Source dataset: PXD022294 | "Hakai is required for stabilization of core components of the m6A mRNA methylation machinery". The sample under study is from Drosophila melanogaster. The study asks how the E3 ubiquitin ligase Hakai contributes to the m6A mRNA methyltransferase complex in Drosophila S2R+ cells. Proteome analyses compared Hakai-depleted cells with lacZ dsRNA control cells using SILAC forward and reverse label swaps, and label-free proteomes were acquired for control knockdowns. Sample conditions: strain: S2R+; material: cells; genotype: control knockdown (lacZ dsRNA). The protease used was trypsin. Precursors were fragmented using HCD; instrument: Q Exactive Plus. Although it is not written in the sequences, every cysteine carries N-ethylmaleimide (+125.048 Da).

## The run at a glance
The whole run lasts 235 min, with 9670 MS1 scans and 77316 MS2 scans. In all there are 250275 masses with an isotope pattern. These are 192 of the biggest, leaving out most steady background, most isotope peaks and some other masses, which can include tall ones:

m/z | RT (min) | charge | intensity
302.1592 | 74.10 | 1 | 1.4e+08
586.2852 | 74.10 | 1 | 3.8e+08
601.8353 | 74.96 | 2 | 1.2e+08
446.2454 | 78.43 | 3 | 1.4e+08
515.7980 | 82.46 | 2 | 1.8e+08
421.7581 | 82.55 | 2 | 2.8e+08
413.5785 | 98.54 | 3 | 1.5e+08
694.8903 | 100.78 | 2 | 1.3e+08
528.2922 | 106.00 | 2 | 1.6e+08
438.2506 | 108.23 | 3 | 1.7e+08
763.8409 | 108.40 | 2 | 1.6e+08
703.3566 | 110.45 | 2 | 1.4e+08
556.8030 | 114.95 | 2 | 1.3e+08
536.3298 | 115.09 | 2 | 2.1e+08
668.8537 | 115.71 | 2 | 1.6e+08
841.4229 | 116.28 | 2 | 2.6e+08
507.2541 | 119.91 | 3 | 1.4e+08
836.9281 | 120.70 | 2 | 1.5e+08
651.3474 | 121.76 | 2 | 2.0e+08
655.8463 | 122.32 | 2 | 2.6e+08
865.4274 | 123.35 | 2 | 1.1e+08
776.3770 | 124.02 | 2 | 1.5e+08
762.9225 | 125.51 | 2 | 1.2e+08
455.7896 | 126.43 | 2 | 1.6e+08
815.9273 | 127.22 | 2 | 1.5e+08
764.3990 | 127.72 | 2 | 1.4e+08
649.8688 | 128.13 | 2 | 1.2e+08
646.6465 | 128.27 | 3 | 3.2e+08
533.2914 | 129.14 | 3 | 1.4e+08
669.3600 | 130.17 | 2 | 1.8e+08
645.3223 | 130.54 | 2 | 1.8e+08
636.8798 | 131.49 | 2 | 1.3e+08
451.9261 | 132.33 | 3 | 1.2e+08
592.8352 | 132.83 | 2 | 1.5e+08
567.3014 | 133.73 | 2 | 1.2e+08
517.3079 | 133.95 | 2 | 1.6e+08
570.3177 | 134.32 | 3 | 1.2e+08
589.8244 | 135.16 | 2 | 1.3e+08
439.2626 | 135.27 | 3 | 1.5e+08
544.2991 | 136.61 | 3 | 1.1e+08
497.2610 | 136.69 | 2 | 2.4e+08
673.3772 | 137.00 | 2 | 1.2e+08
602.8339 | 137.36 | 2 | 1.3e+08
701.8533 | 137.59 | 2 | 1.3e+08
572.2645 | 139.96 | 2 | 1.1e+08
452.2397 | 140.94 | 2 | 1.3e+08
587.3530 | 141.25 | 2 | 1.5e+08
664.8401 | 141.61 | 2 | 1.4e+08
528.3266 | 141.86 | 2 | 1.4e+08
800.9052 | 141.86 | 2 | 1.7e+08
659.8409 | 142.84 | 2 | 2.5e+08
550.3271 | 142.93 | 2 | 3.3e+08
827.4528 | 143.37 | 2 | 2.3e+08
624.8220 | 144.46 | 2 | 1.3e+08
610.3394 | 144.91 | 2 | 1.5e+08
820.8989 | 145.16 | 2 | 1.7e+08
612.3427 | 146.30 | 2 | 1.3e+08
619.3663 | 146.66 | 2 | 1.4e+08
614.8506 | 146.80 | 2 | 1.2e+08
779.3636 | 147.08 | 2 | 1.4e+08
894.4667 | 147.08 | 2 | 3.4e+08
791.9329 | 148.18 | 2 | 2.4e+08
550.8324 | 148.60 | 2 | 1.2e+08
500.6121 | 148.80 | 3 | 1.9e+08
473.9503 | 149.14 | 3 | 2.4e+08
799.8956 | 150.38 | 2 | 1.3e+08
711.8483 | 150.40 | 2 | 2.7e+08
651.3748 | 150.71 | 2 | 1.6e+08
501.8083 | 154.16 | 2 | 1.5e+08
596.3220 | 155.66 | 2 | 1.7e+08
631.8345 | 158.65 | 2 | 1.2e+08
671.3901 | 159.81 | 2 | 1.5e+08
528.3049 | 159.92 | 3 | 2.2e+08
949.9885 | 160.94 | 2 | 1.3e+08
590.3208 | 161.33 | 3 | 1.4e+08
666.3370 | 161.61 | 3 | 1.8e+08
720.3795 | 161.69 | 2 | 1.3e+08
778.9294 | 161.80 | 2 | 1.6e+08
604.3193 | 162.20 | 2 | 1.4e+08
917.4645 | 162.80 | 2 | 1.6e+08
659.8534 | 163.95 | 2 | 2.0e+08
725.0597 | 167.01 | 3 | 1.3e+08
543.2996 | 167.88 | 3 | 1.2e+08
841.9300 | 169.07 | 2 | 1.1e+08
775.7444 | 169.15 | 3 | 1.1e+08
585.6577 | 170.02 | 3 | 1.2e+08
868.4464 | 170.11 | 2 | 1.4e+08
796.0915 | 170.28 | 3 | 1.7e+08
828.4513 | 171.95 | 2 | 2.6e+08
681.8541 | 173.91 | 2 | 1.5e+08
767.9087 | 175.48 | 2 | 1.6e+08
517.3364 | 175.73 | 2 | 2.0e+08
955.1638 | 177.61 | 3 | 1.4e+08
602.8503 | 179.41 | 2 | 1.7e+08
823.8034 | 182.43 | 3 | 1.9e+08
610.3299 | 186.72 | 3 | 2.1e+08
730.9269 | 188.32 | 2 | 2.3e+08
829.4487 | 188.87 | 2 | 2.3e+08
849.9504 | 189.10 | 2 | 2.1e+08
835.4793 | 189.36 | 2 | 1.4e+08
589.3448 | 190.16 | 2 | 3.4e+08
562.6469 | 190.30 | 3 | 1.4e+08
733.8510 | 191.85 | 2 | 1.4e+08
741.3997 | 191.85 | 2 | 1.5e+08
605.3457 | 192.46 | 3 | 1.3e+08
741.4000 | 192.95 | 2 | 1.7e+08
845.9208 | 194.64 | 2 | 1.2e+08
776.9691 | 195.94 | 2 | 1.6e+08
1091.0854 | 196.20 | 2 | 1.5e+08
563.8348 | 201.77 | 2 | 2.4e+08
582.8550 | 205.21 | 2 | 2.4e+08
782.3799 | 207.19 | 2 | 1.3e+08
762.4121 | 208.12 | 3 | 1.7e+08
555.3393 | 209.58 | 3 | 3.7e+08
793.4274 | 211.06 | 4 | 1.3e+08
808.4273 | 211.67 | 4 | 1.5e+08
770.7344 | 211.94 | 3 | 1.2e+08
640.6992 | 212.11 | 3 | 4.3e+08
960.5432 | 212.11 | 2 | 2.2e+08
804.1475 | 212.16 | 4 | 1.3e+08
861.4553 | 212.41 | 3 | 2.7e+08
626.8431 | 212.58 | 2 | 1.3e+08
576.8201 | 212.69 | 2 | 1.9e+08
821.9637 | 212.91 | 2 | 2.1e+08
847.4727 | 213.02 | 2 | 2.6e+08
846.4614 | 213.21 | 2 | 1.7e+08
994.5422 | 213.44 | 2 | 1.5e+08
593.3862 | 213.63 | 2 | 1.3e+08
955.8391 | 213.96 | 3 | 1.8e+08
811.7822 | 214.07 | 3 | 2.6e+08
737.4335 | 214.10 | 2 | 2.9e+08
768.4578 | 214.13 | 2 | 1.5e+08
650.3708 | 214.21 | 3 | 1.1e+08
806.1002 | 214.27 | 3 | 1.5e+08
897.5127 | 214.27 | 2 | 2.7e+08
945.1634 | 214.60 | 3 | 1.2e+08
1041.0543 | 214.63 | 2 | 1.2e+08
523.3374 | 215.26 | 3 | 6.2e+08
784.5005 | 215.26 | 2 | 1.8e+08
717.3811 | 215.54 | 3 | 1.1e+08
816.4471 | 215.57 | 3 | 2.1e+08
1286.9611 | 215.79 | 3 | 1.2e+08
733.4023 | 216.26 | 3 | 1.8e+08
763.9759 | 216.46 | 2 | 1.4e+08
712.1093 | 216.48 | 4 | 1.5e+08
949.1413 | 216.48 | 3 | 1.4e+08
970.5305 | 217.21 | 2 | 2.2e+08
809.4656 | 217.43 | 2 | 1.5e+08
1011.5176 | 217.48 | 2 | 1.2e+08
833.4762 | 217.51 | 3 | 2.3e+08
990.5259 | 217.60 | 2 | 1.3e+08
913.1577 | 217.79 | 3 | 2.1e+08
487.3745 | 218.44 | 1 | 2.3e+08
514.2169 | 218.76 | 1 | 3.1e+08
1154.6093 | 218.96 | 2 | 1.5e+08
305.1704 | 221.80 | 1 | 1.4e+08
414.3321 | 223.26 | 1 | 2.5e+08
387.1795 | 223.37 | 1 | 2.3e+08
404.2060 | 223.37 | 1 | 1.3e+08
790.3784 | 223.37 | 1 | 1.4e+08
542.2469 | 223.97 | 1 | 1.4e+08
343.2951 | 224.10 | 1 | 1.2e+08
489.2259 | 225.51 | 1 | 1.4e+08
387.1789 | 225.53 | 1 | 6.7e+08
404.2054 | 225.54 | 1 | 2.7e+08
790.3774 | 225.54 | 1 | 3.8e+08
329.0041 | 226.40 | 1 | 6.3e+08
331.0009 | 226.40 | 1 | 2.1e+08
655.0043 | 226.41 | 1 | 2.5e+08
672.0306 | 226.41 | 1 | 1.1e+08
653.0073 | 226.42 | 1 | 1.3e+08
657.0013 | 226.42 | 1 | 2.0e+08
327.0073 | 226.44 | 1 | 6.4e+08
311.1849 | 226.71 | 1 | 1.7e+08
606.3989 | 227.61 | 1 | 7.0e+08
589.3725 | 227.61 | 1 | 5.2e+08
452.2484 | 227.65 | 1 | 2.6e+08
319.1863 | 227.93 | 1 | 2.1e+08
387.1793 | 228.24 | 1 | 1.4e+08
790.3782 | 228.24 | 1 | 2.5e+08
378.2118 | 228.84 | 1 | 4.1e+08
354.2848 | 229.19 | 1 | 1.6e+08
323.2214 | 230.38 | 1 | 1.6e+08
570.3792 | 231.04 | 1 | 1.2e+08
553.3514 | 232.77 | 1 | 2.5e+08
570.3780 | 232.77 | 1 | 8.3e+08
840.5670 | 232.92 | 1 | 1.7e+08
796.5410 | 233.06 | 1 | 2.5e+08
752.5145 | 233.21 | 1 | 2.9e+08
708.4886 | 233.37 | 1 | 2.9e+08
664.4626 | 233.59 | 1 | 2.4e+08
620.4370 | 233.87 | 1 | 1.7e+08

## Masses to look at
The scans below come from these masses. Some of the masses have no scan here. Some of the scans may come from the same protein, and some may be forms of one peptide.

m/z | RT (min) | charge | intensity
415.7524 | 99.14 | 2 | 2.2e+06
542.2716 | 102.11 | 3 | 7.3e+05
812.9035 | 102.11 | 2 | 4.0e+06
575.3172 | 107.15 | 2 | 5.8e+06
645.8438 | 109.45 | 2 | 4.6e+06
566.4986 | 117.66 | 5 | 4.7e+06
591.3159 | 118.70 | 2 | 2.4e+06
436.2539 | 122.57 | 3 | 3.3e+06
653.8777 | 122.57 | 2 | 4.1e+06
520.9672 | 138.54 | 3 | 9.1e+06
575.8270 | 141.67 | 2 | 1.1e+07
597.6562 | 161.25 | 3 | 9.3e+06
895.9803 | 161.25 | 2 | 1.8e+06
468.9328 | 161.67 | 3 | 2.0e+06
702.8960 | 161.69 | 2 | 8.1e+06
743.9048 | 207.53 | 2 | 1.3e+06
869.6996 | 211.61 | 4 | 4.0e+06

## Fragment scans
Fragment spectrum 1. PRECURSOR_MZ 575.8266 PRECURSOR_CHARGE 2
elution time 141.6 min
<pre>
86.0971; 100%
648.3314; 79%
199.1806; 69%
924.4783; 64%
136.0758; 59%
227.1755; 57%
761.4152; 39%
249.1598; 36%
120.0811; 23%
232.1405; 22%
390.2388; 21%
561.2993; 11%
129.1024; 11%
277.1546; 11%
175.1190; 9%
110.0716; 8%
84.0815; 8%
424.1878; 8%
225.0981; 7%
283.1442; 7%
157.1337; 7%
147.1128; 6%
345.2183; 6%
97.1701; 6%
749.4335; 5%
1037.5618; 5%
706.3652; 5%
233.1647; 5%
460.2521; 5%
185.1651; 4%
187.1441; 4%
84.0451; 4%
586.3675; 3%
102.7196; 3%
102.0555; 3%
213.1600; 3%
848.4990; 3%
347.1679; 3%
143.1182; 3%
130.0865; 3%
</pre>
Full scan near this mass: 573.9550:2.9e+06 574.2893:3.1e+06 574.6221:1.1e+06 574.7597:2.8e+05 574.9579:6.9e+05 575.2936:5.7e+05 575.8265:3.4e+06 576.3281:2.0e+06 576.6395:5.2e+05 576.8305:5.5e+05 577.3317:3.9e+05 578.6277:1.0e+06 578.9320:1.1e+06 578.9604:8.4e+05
Ions assigned: 86.0971 [L/I immonium] | 136.0758 [Y immonium] | 175.1190 [y1] | 199.1806 [a2] | 227.1755 [b2] | 232.1405 [y2] | 249.1598 [LY-CO internal] | 277.1546 [LY internal] | 347.1679 [y3] | 390.2388 [b3] | 460.2521 [y4] | 561.2993 [y5] | 648.3314 [y6] | 761.4152 [y7] | 924.4783 [y8] | 1037.5618 [y9]
Suggested sequence: LLYISTLDGR 99%
Protein: Eukaryotic translation initiation factor 2-alpha kinase (PEK, Q9NIV1)

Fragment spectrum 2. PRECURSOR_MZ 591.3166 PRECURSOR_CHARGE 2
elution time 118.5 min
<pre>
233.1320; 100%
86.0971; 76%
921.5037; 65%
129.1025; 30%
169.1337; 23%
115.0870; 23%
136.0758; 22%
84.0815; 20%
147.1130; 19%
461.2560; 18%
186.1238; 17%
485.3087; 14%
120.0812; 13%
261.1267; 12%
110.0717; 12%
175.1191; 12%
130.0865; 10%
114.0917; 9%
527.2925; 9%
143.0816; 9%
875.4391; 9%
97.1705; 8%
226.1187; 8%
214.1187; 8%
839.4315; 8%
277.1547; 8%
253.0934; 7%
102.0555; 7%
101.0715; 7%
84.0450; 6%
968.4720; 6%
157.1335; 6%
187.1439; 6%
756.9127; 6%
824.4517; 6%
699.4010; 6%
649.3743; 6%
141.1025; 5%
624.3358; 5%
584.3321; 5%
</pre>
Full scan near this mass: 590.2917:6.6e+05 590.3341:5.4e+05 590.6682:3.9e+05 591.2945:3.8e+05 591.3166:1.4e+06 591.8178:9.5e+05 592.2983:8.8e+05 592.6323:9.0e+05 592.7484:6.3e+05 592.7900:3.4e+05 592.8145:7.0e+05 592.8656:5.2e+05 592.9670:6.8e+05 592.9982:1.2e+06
Ions assigned: 84.0815 [K-NH3 immonium] | 86.0971 [L/I immonium] | 129.1025 [y1-H2O] | 130.0865 [y1-NH3] | 136.0758 [Y immonium] | 147.1130 [y1] | 233.1320 [a2] | 261.1267 [b2] | 277.1547 [IY internal] | 461.2560 [y9 2+] | 624.3358 [y6] | 824.4517 [y8] | 921.5037 [y9]
Suggested sequence: M(+15.99)IPSLSGGIYK 90%
Protein: Eukaryotic translation initiation factor 2-alpha kinase (PEK, Q9NIV1)

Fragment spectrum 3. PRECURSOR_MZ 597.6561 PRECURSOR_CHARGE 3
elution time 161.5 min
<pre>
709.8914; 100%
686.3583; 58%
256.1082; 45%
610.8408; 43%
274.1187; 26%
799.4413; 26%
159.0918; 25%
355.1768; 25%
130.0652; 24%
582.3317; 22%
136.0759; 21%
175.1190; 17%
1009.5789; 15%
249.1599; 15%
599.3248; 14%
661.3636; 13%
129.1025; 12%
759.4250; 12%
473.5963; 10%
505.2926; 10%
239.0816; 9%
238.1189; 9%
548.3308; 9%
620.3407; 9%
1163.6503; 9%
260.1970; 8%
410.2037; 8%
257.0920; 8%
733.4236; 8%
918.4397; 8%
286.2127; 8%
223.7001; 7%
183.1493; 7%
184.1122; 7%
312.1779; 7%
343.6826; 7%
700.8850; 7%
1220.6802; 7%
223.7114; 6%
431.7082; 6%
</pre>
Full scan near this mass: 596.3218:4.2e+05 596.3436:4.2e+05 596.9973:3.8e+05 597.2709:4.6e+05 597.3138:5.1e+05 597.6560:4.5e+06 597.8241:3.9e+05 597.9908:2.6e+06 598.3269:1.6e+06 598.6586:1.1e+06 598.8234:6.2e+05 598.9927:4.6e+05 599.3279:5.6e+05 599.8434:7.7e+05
Ions assigned: 159.0918 [W immonium] | 175.1190 [y1] | 256.1082 [b2-H2O] | 274.1187 [b2] | 312.1779 [y2] | 343.6826 [y6 2+] | 355.1768 [b3-H2O] | 410.2037 [PTGPG internal] | 473.5963 [y14 3+] | 505.2926 [y9 2+] | 582.3317 [y11 2+] | 599.3248 [y5] | 610.8408 [y12 2+] | 661.3636 [y13 2+] | 686.3583 [y6] | 700.8850 [y14-H2O 2+] | 709.8914 [y14 2+] | 759.4250 [y15 2+] | 799.4413 [y7] | 1009.5789 [y9] | 1163.6503 [y11] | 1220.6802 [y12]
Suggested sequence: WSVPTGPGPLISSSIHR 99%
Protein: Eukaryotic translation initiation factor 2-alpha kinase (PEK, Q9NIV1)

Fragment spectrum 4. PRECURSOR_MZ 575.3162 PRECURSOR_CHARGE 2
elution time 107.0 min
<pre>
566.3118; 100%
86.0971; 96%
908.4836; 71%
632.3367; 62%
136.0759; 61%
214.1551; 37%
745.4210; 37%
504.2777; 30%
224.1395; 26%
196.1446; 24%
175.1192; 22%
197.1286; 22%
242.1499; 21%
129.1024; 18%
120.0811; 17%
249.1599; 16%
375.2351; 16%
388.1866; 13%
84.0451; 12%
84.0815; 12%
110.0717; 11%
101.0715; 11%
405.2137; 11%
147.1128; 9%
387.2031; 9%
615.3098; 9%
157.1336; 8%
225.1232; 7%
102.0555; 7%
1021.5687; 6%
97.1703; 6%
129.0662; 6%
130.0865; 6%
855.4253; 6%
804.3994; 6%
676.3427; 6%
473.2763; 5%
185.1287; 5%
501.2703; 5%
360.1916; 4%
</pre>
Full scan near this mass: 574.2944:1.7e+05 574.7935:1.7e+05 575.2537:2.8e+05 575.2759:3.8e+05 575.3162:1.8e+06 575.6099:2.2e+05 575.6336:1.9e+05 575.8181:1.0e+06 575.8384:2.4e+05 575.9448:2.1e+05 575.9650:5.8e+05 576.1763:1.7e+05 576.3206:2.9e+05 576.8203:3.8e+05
Ions assigned: 84.0451 [E-H2O immonium] | 86.0971 [L/I immonium] | 101.0715 [a1] | 102.0555 [E immonium] | 136.0759 [Y immonium] | 175.1192 [y1] | 214.1551 [a2] | 224.1395 [b2-H2O] | 225.1232 [b2-NH3] | 242.1499 [b2] | 375.2351 [y3] | 387.2031 [b3-H2O] | 388.1866 [b3-NH3] | 405.2137 [b3] | 501.2703 [b4-NH3] | 504.2777 [y4] | 566.3118 [p-H2O 2+] | 615.3098 [y5-NH3] | 632.3367 [y5] | 745.4210 [y6] | 908.4836 [y7] | 1021.5687 [y8]
Suggested sequence: QLYIQESIR 99%
Protein: Eukaryotic translation initiation factor 2-alpha kinase (PEK, Q9NIV1)

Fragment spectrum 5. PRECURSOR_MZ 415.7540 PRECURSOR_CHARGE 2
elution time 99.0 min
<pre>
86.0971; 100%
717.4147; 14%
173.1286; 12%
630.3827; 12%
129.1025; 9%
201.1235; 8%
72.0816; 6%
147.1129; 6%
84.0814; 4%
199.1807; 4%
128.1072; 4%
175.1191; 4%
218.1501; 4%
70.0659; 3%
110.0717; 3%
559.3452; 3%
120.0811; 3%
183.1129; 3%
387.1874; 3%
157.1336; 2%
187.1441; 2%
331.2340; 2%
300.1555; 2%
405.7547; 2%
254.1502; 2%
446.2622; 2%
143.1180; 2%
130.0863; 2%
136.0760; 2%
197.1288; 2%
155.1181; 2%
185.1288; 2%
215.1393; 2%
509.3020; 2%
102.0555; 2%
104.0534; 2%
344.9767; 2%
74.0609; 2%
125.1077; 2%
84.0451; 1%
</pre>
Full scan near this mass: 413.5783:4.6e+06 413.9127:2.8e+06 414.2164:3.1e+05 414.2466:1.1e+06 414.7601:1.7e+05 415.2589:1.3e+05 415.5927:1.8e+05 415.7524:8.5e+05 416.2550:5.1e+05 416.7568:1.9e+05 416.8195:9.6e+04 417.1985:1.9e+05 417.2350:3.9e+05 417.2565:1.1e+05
Ions assigned: 84.0814 [K-NH3 immonium] | 86.0971 [L/I immonium] | 129.1025 [y1-H2O] | 130.0863 [y1-NH3] | 147.1129 [y1] | 157.1336 [AL-CO internal] | 173.1286 [a2] | 183.1129 [b2-H2O] | 185.1288 [AL internal] | 201.1235 [b2] | 218.1501 [y2] | 254.1502 [b3-H2O] | 300.1555 [ALD internal] | 331.2340 [y3] | 387.1874 [SALD internal] | 446.2622 [y4] | 559.3452 [y5] | 630.3827 [y6] | 717.4147 [y7]
Suggested sequence: LSALDIAK 99%
Protein: Eukaryotic translation initiation factor 2-alpha kinase (PEK, Q9NIV1)

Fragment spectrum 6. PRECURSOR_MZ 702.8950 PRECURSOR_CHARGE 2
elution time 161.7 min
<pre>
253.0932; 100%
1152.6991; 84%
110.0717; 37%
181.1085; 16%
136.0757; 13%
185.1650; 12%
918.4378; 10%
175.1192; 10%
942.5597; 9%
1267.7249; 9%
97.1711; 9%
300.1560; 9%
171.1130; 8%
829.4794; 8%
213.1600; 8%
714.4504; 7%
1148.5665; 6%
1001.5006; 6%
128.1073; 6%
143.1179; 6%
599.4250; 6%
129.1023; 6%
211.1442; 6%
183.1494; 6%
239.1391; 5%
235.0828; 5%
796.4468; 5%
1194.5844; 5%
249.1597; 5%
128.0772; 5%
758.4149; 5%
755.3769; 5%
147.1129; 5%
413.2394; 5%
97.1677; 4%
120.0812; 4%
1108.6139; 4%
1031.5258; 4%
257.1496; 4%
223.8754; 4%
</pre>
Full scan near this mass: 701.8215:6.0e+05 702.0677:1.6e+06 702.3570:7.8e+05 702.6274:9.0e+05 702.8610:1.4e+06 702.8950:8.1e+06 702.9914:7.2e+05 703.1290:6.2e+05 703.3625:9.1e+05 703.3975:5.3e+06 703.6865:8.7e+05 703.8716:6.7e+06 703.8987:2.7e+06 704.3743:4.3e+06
Ions assigned: 110.0717 [H immonium] | 175.1192 [y1] | 183.1494 [PL-CO internal] | 185.1650 [VI-CO internal] | 211.1442 [PL internal] | 213.1600 [VI internal] | 235.0828 [b2-H2O] | 253.0932 [b2] | 599.4250 [y5] | 714.4504 [y6] | 829.4794 [y7] | 942.5597 [y8] | 1152.6991 [y10] | 1267.7249 [y11]
Suggested sequence: HDPLLDDVIIVR 99%
Protein: Eukaryotic translation initiation factor 2-alpha kinase (PEK, Q9NIV1)

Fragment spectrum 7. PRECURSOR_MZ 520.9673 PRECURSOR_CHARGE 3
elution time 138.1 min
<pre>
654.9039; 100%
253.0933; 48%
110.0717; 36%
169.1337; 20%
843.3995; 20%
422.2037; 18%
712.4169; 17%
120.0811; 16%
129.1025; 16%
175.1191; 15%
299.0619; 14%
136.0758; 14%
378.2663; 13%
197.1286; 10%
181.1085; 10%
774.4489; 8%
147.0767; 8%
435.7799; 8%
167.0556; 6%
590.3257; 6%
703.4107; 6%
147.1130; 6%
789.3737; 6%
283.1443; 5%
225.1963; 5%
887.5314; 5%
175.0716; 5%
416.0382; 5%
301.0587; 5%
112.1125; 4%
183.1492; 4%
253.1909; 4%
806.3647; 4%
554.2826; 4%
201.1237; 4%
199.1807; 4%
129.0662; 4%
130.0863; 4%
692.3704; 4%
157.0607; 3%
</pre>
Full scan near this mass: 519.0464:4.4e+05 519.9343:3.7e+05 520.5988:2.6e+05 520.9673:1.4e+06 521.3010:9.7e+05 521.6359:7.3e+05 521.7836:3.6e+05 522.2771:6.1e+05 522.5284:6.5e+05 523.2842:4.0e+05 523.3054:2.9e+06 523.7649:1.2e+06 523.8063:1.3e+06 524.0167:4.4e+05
Ions assigned: 110.0717 [H immonium] | 175.1191 [y1] | 253.0933 [b2] | 378.2663 [y6 2+] | 435.7799 [y7 2+] | 554.2826 [PLLDD internal] | 654.9039 [y11 2+] | 703.4107 [y12-H2O 2+] | 712.4169 [y12 2+] | 806.3647 [b7]
Suggested sequence: HDPLLDDVIIVRR 90%
Protein: Eukaryotic translation initiation factor 2-alpha kinase (PEK, Q9NIV1)

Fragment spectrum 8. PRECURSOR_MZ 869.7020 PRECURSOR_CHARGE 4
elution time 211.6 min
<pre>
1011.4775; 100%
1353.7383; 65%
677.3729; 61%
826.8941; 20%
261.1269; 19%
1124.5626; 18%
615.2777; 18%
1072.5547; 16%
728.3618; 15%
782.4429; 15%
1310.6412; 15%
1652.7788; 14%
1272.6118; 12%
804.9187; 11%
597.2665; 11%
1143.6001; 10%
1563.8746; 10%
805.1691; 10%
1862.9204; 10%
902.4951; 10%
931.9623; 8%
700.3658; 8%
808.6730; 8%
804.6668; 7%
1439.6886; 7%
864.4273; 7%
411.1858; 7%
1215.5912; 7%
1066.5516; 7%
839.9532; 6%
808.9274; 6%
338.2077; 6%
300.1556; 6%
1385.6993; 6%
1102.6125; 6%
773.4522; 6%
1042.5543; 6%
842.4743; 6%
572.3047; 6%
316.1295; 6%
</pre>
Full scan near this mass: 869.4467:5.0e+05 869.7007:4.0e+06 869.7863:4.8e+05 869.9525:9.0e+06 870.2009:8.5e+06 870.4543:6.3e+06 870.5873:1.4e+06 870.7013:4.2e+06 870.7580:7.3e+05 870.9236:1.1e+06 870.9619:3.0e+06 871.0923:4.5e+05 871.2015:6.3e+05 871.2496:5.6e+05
Ions assigned: 261.1269 [b2] | 572.3047 [y11 2+] | 677.3729 [y13 2+] | 782.4429 [y15 2+] | 804.6668 [y31 4+] | 804.9187 [y31 4+ iso1] | 805.1691 [y31 4+ iso2] | 839.9532 [y16 2+] | 842.4743 [y8] | 1042.5543 [y10] | 1072.5547 [y31 3+] | 1143.6001 [y11] | 1353.7383 [y13] | 1563.8746 [y15]
Suggested sequence: M(+15.99)IPSLSGGIYKFDGDSIDPIPITAEHLLSSSAK 60% or another sequence or form 40%
Protein: Eukaryotic translation initiation factor 2-alpha kinase (PEK, Q9NIV1), if the peptide is right

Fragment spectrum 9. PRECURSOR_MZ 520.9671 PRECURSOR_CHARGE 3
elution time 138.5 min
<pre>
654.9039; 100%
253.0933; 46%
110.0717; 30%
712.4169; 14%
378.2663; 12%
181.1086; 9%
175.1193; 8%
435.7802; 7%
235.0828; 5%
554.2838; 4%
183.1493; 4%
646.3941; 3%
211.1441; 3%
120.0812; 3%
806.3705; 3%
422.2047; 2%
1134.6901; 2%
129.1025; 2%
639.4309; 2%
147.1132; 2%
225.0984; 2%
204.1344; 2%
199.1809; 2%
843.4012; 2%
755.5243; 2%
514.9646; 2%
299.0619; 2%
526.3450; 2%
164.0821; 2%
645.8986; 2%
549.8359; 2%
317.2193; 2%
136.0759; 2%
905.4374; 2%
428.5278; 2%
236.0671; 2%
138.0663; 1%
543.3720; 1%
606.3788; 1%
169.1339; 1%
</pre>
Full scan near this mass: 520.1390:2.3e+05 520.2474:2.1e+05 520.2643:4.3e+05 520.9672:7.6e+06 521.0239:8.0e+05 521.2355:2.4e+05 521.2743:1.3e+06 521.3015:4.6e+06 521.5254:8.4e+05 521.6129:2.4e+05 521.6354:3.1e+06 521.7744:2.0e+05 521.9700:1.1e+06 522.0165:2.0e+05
The same precursor as scan 7 and at about the same time. Recurring here: scan 7's b2, b7, y1, y6 2+, y7 2+, y11 2+ and y12 2+.
Ions assigned: 110.0717 [H immonium] | 175.1193 [y1] | 183.1493 [PL-CO internal] | 211.1441 [PL internal] | 225.0984 [a2] | 235.0828 [b2-H2O] | 253.0933 [b2] | 378.2663 [y6 2+] | 435.7802 [y7 2+] | 514.9646 [p-H2O 3+] | 526.3450 [y4-NH3] | 543.3720 [y4] | 549.8359 [y9 2+] | 554.2838 [PLLDD internal] | 606.3788 [y10 2+] | 639.4309 [y5-NH3] | 645.8986 [y11-H2O 2+] | 646.3941 [y11-NH3 2+] | 654.9039 [y11 2+] | 712.4169 [y12 2+] | 755.5243 [y6] | 806.3705 [b7] | 905.4374 [b8]
Suggested sequence: HDPLLDDVIIVRR 99%
Protein: Eukaryotic translation initiation factor 2-alpha kinase (PEK, Q9NIV1)

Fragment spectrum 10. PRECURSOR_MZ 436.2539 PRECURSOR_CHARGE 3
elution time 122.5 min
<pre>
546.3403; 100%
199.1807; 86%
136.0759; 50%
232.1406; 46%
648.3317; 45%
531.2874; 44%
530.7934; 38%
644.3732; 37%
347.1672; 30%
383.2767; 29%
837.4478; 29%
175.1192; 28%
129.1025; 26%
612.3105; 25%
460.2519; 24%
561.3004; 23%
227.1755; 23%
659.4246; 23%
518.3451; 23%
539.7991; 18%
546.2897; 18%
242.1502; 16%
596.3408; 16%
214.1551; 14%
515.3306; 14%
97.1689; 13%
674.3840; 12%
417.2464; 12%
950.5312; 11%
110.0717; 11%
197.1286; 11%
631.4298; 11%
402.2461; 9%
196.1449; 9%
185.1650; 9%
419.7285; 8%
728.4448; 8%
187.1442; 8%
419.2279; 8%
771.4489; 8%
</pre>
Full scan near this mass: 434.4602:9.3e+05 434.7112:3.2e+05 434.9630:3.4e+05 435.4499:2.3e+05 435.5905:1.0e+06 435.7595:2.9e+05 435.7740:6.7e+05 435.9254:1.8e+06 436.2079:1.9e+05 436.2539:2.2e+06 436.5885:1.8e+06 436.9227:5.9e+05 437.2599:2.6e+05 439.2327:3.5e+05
Against scan 1, this peptide measures about 156.10 Da heavier. Shared peaks include scan 1's y1, y2, y3, y4, y5 and y6. Moved by the same mass: that scan's b2 to 383.2767 (b3 here), b3 to 546.3403 (b4 here).
Ions assigned: 136.0759 [Y immonium] | 175.1192 [y1] | 199.1807 [LL-CO internal] | 227.1755 [LL internal] | 232.1406 [y2] | 347.1672 [y3] | 383.2767 [b3] | 460.2519 [y4] | 518.3451 [a4] | 546.3403 [b4] | 561.3004 [y5] | 631.4298 [a5] | 648.3317 [y6] | 659.4246 [b5] | 728.4448 [b6-H2O]
Suggested sequence: RLLYISTLDGR 99%
Protein: Eukaryotic translation initiation factor 2-alpha kinase (PEK, Q9NIV1)

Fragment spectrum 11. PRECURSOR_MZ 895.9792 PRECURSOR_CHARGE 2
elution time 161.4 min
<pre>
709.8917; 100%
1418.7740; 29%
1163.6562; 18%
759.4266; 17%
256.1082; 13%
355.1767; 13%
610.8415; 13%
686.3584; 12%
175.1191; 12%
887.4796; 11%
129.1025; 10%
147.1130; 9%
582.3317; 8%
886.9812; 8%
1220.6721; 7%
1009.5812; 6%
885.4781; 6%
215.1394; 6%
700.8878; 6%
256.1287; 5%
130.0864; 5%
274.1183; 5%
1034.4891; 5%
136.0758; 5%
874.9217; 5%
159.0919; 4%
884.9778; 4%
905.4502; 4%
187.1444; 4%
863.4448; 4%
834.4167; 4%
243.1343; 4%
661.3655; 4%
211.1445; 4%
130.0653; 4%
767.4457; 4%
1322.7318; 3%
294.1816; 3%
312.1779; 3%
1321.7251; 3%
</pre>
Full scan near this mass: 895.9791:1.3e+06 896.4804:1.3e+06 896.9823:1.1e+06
The same neutral mass as scan 3, in a different charge state and at about the same time. Shared peaks include scan 3's y9, y11, y11 2+, y12, y12 2+, y13 2+, y14 2+ and y15 2+.
Ions assigned: 159.0919 [W immonium] | 175.1191 [y1] | 211.1445 [PL internal] | 256.1082 [b2-H2O] | 256.1287 [PTG internal] | 274.1183 [b2] | 312.1779 [y2] | 355.1767 [b3-H2O] | 582.3317 [y11 2+] | 610.8415 [y12 2+] | 661.3655 [y13 2+] | 686.3584 [y6] | 700.8878 [y14-H2O 2+] | 709.8917 [y14 2+] | 759.4266 [y15 2+] | 886.9812 [p-H2O 2+] | 887.4796 [p-H2O 2+ iso1] | 1009.5812 [y9] | 1163.6562 [y11] | 1220.6721 [y12] | 1321.7251 [y13] | 1322.7318 [y13 iso1] | 1418.7740 [y14]
Suggested sequence: WSVPTGPGPLISSSIHR 99%
Protein: Eukaryotic translation initiation factor 2-alpha kinase (PEK, Q9NIV1)

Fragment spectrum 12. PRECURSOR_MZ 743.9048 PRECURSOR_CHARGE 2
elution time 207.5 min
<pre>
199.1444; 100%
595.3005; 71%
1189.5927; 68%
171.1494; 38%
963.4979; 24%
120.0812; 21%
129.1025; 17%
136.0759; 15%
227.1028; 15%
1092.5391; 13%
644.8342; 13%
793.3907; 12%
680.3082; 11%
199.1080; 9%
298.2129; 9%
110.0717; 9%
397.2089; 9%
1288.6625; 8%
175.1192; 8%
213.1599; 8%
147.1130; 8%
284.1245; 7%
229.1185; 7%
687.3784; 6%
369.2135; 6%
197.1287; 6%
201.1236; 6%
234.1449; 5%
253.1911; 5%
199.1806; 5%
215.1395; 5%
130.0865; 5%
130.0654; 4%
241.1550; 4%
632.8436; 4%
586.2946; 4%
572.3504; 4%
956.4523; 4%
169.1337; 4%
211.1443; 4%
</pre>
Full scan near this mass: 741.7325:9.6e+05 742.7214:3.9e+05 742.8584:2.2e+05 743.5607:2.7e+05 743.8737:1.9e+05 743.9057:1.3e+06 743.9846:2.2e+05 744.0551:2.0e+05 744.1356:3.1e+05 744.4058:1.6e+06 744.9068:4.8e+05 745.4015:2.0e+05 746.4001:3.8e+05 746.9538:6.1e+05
Ions assigned: 120.0812 [F immonium] | 129.1025 [y1-H2O] | 130.0865 [y1-NH3] | 147.1130 [y1] | 169.1337 [VP-CO internal] | 171.1494 [a2] | 197.1287 [VP internal] | 199.1080 [PE-CO internal] | 199.1444 [b2] | 227.1028 [PE internal] | 234.1449 [y2] | 284.1245 [PEG internal] | 298.2129 [b3] | 397.2089 [PEGI internal] | 586.2946 [y10-H2O 2+] | 595.3005 [y10 2+] | 644.8342 [y11 2+] | 680.3082 [y5] | 793.3907 [y6] | 963.4979 [y8] | 1092.5391 [y9] | 1189.5927 [y10] | 1288.6625 [y11]
Suggested sequence: VVVPEGIICAFSK 99%
Protein: Eukaryotic translation initiation factor 2-alpha kinase (PEK, Q9NIV1)

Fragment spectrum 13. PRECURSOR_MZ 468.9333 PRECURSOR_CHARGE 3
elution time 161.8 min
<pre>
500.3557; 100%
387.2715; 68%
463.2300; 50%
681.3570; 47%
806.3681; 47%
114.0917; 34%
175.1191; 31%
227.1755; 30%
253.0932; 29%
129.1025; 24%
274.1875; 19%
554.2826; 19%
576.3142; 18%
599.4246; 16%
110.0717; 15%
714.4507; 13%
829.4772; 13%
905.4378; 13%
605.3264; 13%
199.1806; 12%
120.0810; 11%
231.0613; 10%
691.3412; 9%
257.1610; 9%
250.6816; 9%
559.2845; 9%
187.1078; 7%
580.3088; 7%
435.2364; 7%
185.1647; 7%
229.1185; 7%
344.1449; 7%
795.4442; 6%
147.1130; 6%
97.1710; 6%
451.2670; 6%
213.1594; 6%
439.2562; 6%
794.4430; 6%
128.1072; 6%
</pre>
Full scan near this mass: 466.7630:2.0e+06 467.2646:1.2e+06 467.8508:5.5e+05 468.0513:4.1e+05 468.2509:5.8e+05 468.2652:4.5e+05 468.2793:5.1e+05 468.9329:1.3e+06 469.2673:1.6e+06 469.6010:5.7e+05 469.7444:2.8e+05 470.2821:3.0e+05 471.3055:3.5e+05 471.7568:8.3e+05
Same neutral mass as scan 6, at another charge and at about the same time. Shared peaks include that scan's b2, y1, y5, y6 and y7.
Ions assigned: 110.0717 [H immonium] | 175.1191 [y1] | 185.1647 [VI-CO internal] | 199.1806 [LL-CO internal] | 213.1594 [VI internal] | 227.1755 [LL internal] | 229.1185 [LD internal] | 231.0613 [DD internal] | 250.6816 [y4 2+] | 253.0932 [b2] | 257.1610 [y2-NH3] | 274.1875 [y2] | 344.1449 [LDD internal] | 387.2715 [y3] | 435.2364 [a4] | 439.2562 [DPLL internal] | 463.2300 [b4] | 500.3557 [y4] | 554.2826 [PLLDD internal] | 576.3142 [b5] | 599.4246 [y5] | 691.3412 [b6] | 714.4507 [y6] | 806.3681 [b7] | 829.4772 [y7] | 905.4378 [b8]
Suggested sequence: HDPLLDDVIIVR 99%
Protein: Eukaryotic translation initiation factor 2-alpha kinase (PEK, Q9NIV1)

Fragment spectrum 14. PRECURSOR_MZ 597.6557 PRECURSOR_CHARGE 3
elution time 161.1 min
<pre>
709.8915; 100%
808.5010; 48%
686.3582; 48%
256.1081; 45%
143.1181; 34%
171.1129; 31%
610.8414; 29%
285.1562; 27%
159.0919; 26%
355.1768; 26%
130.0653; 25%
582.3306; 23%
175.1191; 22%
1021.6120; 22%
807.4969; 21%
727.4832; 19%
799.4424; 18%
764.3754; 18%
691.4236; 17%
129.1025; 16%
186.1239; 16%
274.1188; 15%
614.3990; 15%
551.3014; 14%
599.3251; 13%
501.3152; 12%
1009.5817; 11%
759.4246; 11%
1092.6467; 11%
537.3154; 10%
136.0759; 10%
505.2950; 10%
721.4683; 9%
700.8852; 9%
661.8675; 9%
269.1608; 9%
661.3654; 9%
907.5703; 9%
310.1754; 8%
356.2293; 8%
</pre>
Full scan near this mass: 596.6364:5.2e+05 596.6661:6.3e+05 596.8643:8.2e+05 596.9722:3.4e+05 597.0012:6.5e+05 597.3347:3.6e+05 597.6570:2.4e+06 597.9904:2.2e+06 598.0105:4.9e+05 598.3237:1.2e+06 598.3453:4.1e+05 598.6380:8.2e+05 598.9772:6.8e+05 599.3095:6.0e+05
The same precursor as scan 3 and at about the same time. Shared peaks include that scan's y7, y9, y9 2+, y11 2+, y12 2+, y13 2+, y14 2+ and y15 2+.
Ions assigned: 159.0919 [W immonium] | 175.1191 [y1] | 256.1081 [b2-H2O] | 274.1188 [b2] | 355.1768 [b3-H2O] | 505.2950 [y9 2+] | 582.3306 [y11 2+] | 599.3251 [y5] | 610.8414 [y12 2+] | 661.3654 [y13 2+] | 661.8675 [y13 2+ iso1] | 686.3582 [y6] | 700.8852 [y14-H2O 2+] | 709.8915 [y14 2+] | 759.4246 [y15 2+] | 764.3754 [b8-H2O] | 799.4424 [y7] | 1009.5817 [y9]
Suggested sequence: WSVPTGPGPLISSSIHR 99%
Protein: Eukaryotic translation initiation factor 2-alpha kinase (PEK, Q9NIV1)

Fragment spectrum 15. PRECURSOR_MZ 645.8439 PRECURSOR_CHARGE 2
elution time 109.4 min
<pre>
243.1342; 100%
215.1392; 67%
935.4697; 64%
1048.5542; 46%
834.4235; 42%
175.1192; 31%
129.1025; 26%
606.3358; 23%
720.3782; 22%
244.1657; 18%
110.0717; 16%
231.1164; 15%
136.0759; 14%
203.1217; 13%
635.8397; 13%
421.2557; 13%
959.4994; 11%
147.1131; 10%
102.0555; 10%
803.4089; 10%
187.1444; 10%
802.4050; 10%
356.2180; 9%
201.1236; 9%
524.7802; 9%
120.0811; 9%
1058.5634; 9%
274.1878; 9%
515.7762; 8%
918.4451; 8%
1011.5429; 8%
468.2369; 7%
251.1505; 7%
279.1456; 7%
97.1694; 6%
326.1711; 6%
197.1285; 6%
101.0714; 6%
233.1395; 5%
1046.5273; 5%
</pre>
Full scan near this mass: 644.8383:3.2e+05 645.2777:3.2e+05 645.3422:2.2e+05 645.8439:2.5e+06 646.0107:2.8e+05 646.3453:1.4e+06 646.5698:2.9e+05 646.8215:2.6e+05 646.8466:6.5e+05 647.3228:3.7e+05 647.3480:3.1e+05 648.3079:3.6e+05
Ions assigned: 101.0714 [Q immonium] | 102.0555 [E immonium] | 120.0811 [F immonium] | 175.1192 [y1] | 215.1392 [a2] | 243.1342 [b2] | 274.1878 [y2] | 356.2180 [b3] | 421.2557 [y3] | 468.2369 [y8 2+] | 515.7762 [y9-H2O 2+] | 524.7802 [y9 2+] | 606.3358 [y5] | 720.3782 [y6] | 834.4235 [y7] | 918.4451 [y8-NH3] | 935.4697 [y8] | 1048.5542 [y9]
Suggested sequence: LELTNNGQFVR 99%
Protein: Eukaryotic translation initiation factor 2-alpha kinase (PEK, Q9NIV1)

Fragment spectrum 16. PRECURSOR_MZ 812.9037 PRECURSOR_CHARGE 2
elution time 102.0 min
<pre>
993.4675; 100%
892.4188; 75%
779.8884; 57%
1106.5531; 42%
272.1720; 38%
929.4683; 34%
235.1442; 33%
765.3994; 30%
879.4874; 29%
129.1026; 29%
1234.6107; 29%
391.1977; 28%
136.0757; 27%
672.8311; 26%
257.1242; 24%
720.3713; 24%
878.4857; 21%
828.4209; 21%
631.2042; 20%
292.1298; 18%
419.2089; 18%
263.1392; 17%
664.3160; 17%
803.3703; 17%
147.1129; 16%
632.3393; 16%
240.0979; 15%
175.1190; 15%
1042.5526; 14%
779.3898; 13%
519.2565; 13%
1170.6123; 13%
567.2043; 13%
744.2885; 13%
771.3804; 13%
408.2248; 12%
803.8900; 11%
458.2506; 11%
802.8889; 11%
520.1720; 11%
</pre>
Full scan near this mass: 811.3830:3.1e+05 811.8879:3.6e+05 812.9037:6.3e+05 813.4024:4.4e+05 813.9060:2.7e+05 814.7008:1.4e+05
Ions assigned: 136.0757 [Y immonium] | 175.1190 [y1] | 235.1442 [a2] | 257.1242 [QQ internal] | 263.1392 [b2] | 272.1720 [y2] | 292.1298 [YQ internal] | 391.1977 [b3] | 419.2089 [y3] | 519.2565 [b4] | 632.3393 [b5] | 672.8311 [y12-H2O 2+] | 720.3713 [y6] | 828.4209 [y8-CH4SO] | 892.4188 [y8] | 929.4683 [y9-CH4SO] | 993.4675 [y9] | 1042.5526 [y10-CH4SO] | 1106.5531 [y10] | 1170.6123 [y11-CH4SO] | 1234.6107 [y11]
Suggested sequence: VYQQLTGDTSLM(+15.99)PR 99%
Protein: Eukaryotic translation initiation factor 2-alpha kinase (PEK, Q9NIV1)

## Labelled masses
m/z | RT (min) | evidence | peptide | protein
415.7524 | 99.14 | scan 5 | LSALDIAK | PEK
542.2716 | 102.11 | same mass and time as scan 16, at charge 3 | VYQQLTGDTSLM(+15.99)PR | PEK
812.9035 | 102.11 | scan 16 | VYQQLTGDTSLM(+15.99)PR | PEK
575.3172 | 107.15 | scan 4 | QLYIQESIR | PEK
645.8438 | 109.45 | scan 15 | LELTNNGQFVR | PEK
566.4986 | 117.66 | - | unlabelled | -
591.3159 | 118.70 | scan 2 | M(+15.99)IPSLSGGIYK | PEK
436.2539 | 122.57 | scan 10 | RLLYISTLDGR | PEK
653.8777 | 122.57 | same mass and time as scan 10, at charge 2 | RLLYISTLDGR | PEK
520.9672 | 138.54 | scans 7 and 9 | HDPLLDDVIIVRR | PEK
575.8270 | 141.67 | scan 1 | LLYISTLDGR | PEK
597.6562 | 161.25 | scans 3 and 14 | WSVPTGPGPLISSSIHR | PEK
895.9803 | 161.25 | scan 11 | WSVPTGPGPLISSSIHR | PEK
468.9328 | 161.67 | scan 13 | HDPLLDDVIIVR | PEK
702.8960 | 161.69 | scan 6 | HDPLLDDVIIVR | PEK
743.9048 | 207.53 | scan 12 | VVVPEGIICAFSK | PEK
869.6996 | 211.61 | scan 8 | M(+15.99)IPSLSGGIYKFDGDSIDPIPITAEHLLSSSAK (uncertain) | PEK, if the peptide is right

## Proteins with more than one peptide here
- Scans 1, 2, 3, 4, 5, 6, 7, 9, 10, 11, 12, 13, 14, 15 and 16: 11 peptides of Eukaryotic translation initiation factor 2-alpha kinase (PEK, Q9NIV1). These scans cover residues 73-91, 97-135, 230-242, 295-307, 375-383 and 394-407 of its 1162 residues. Scan 8 may belong here too.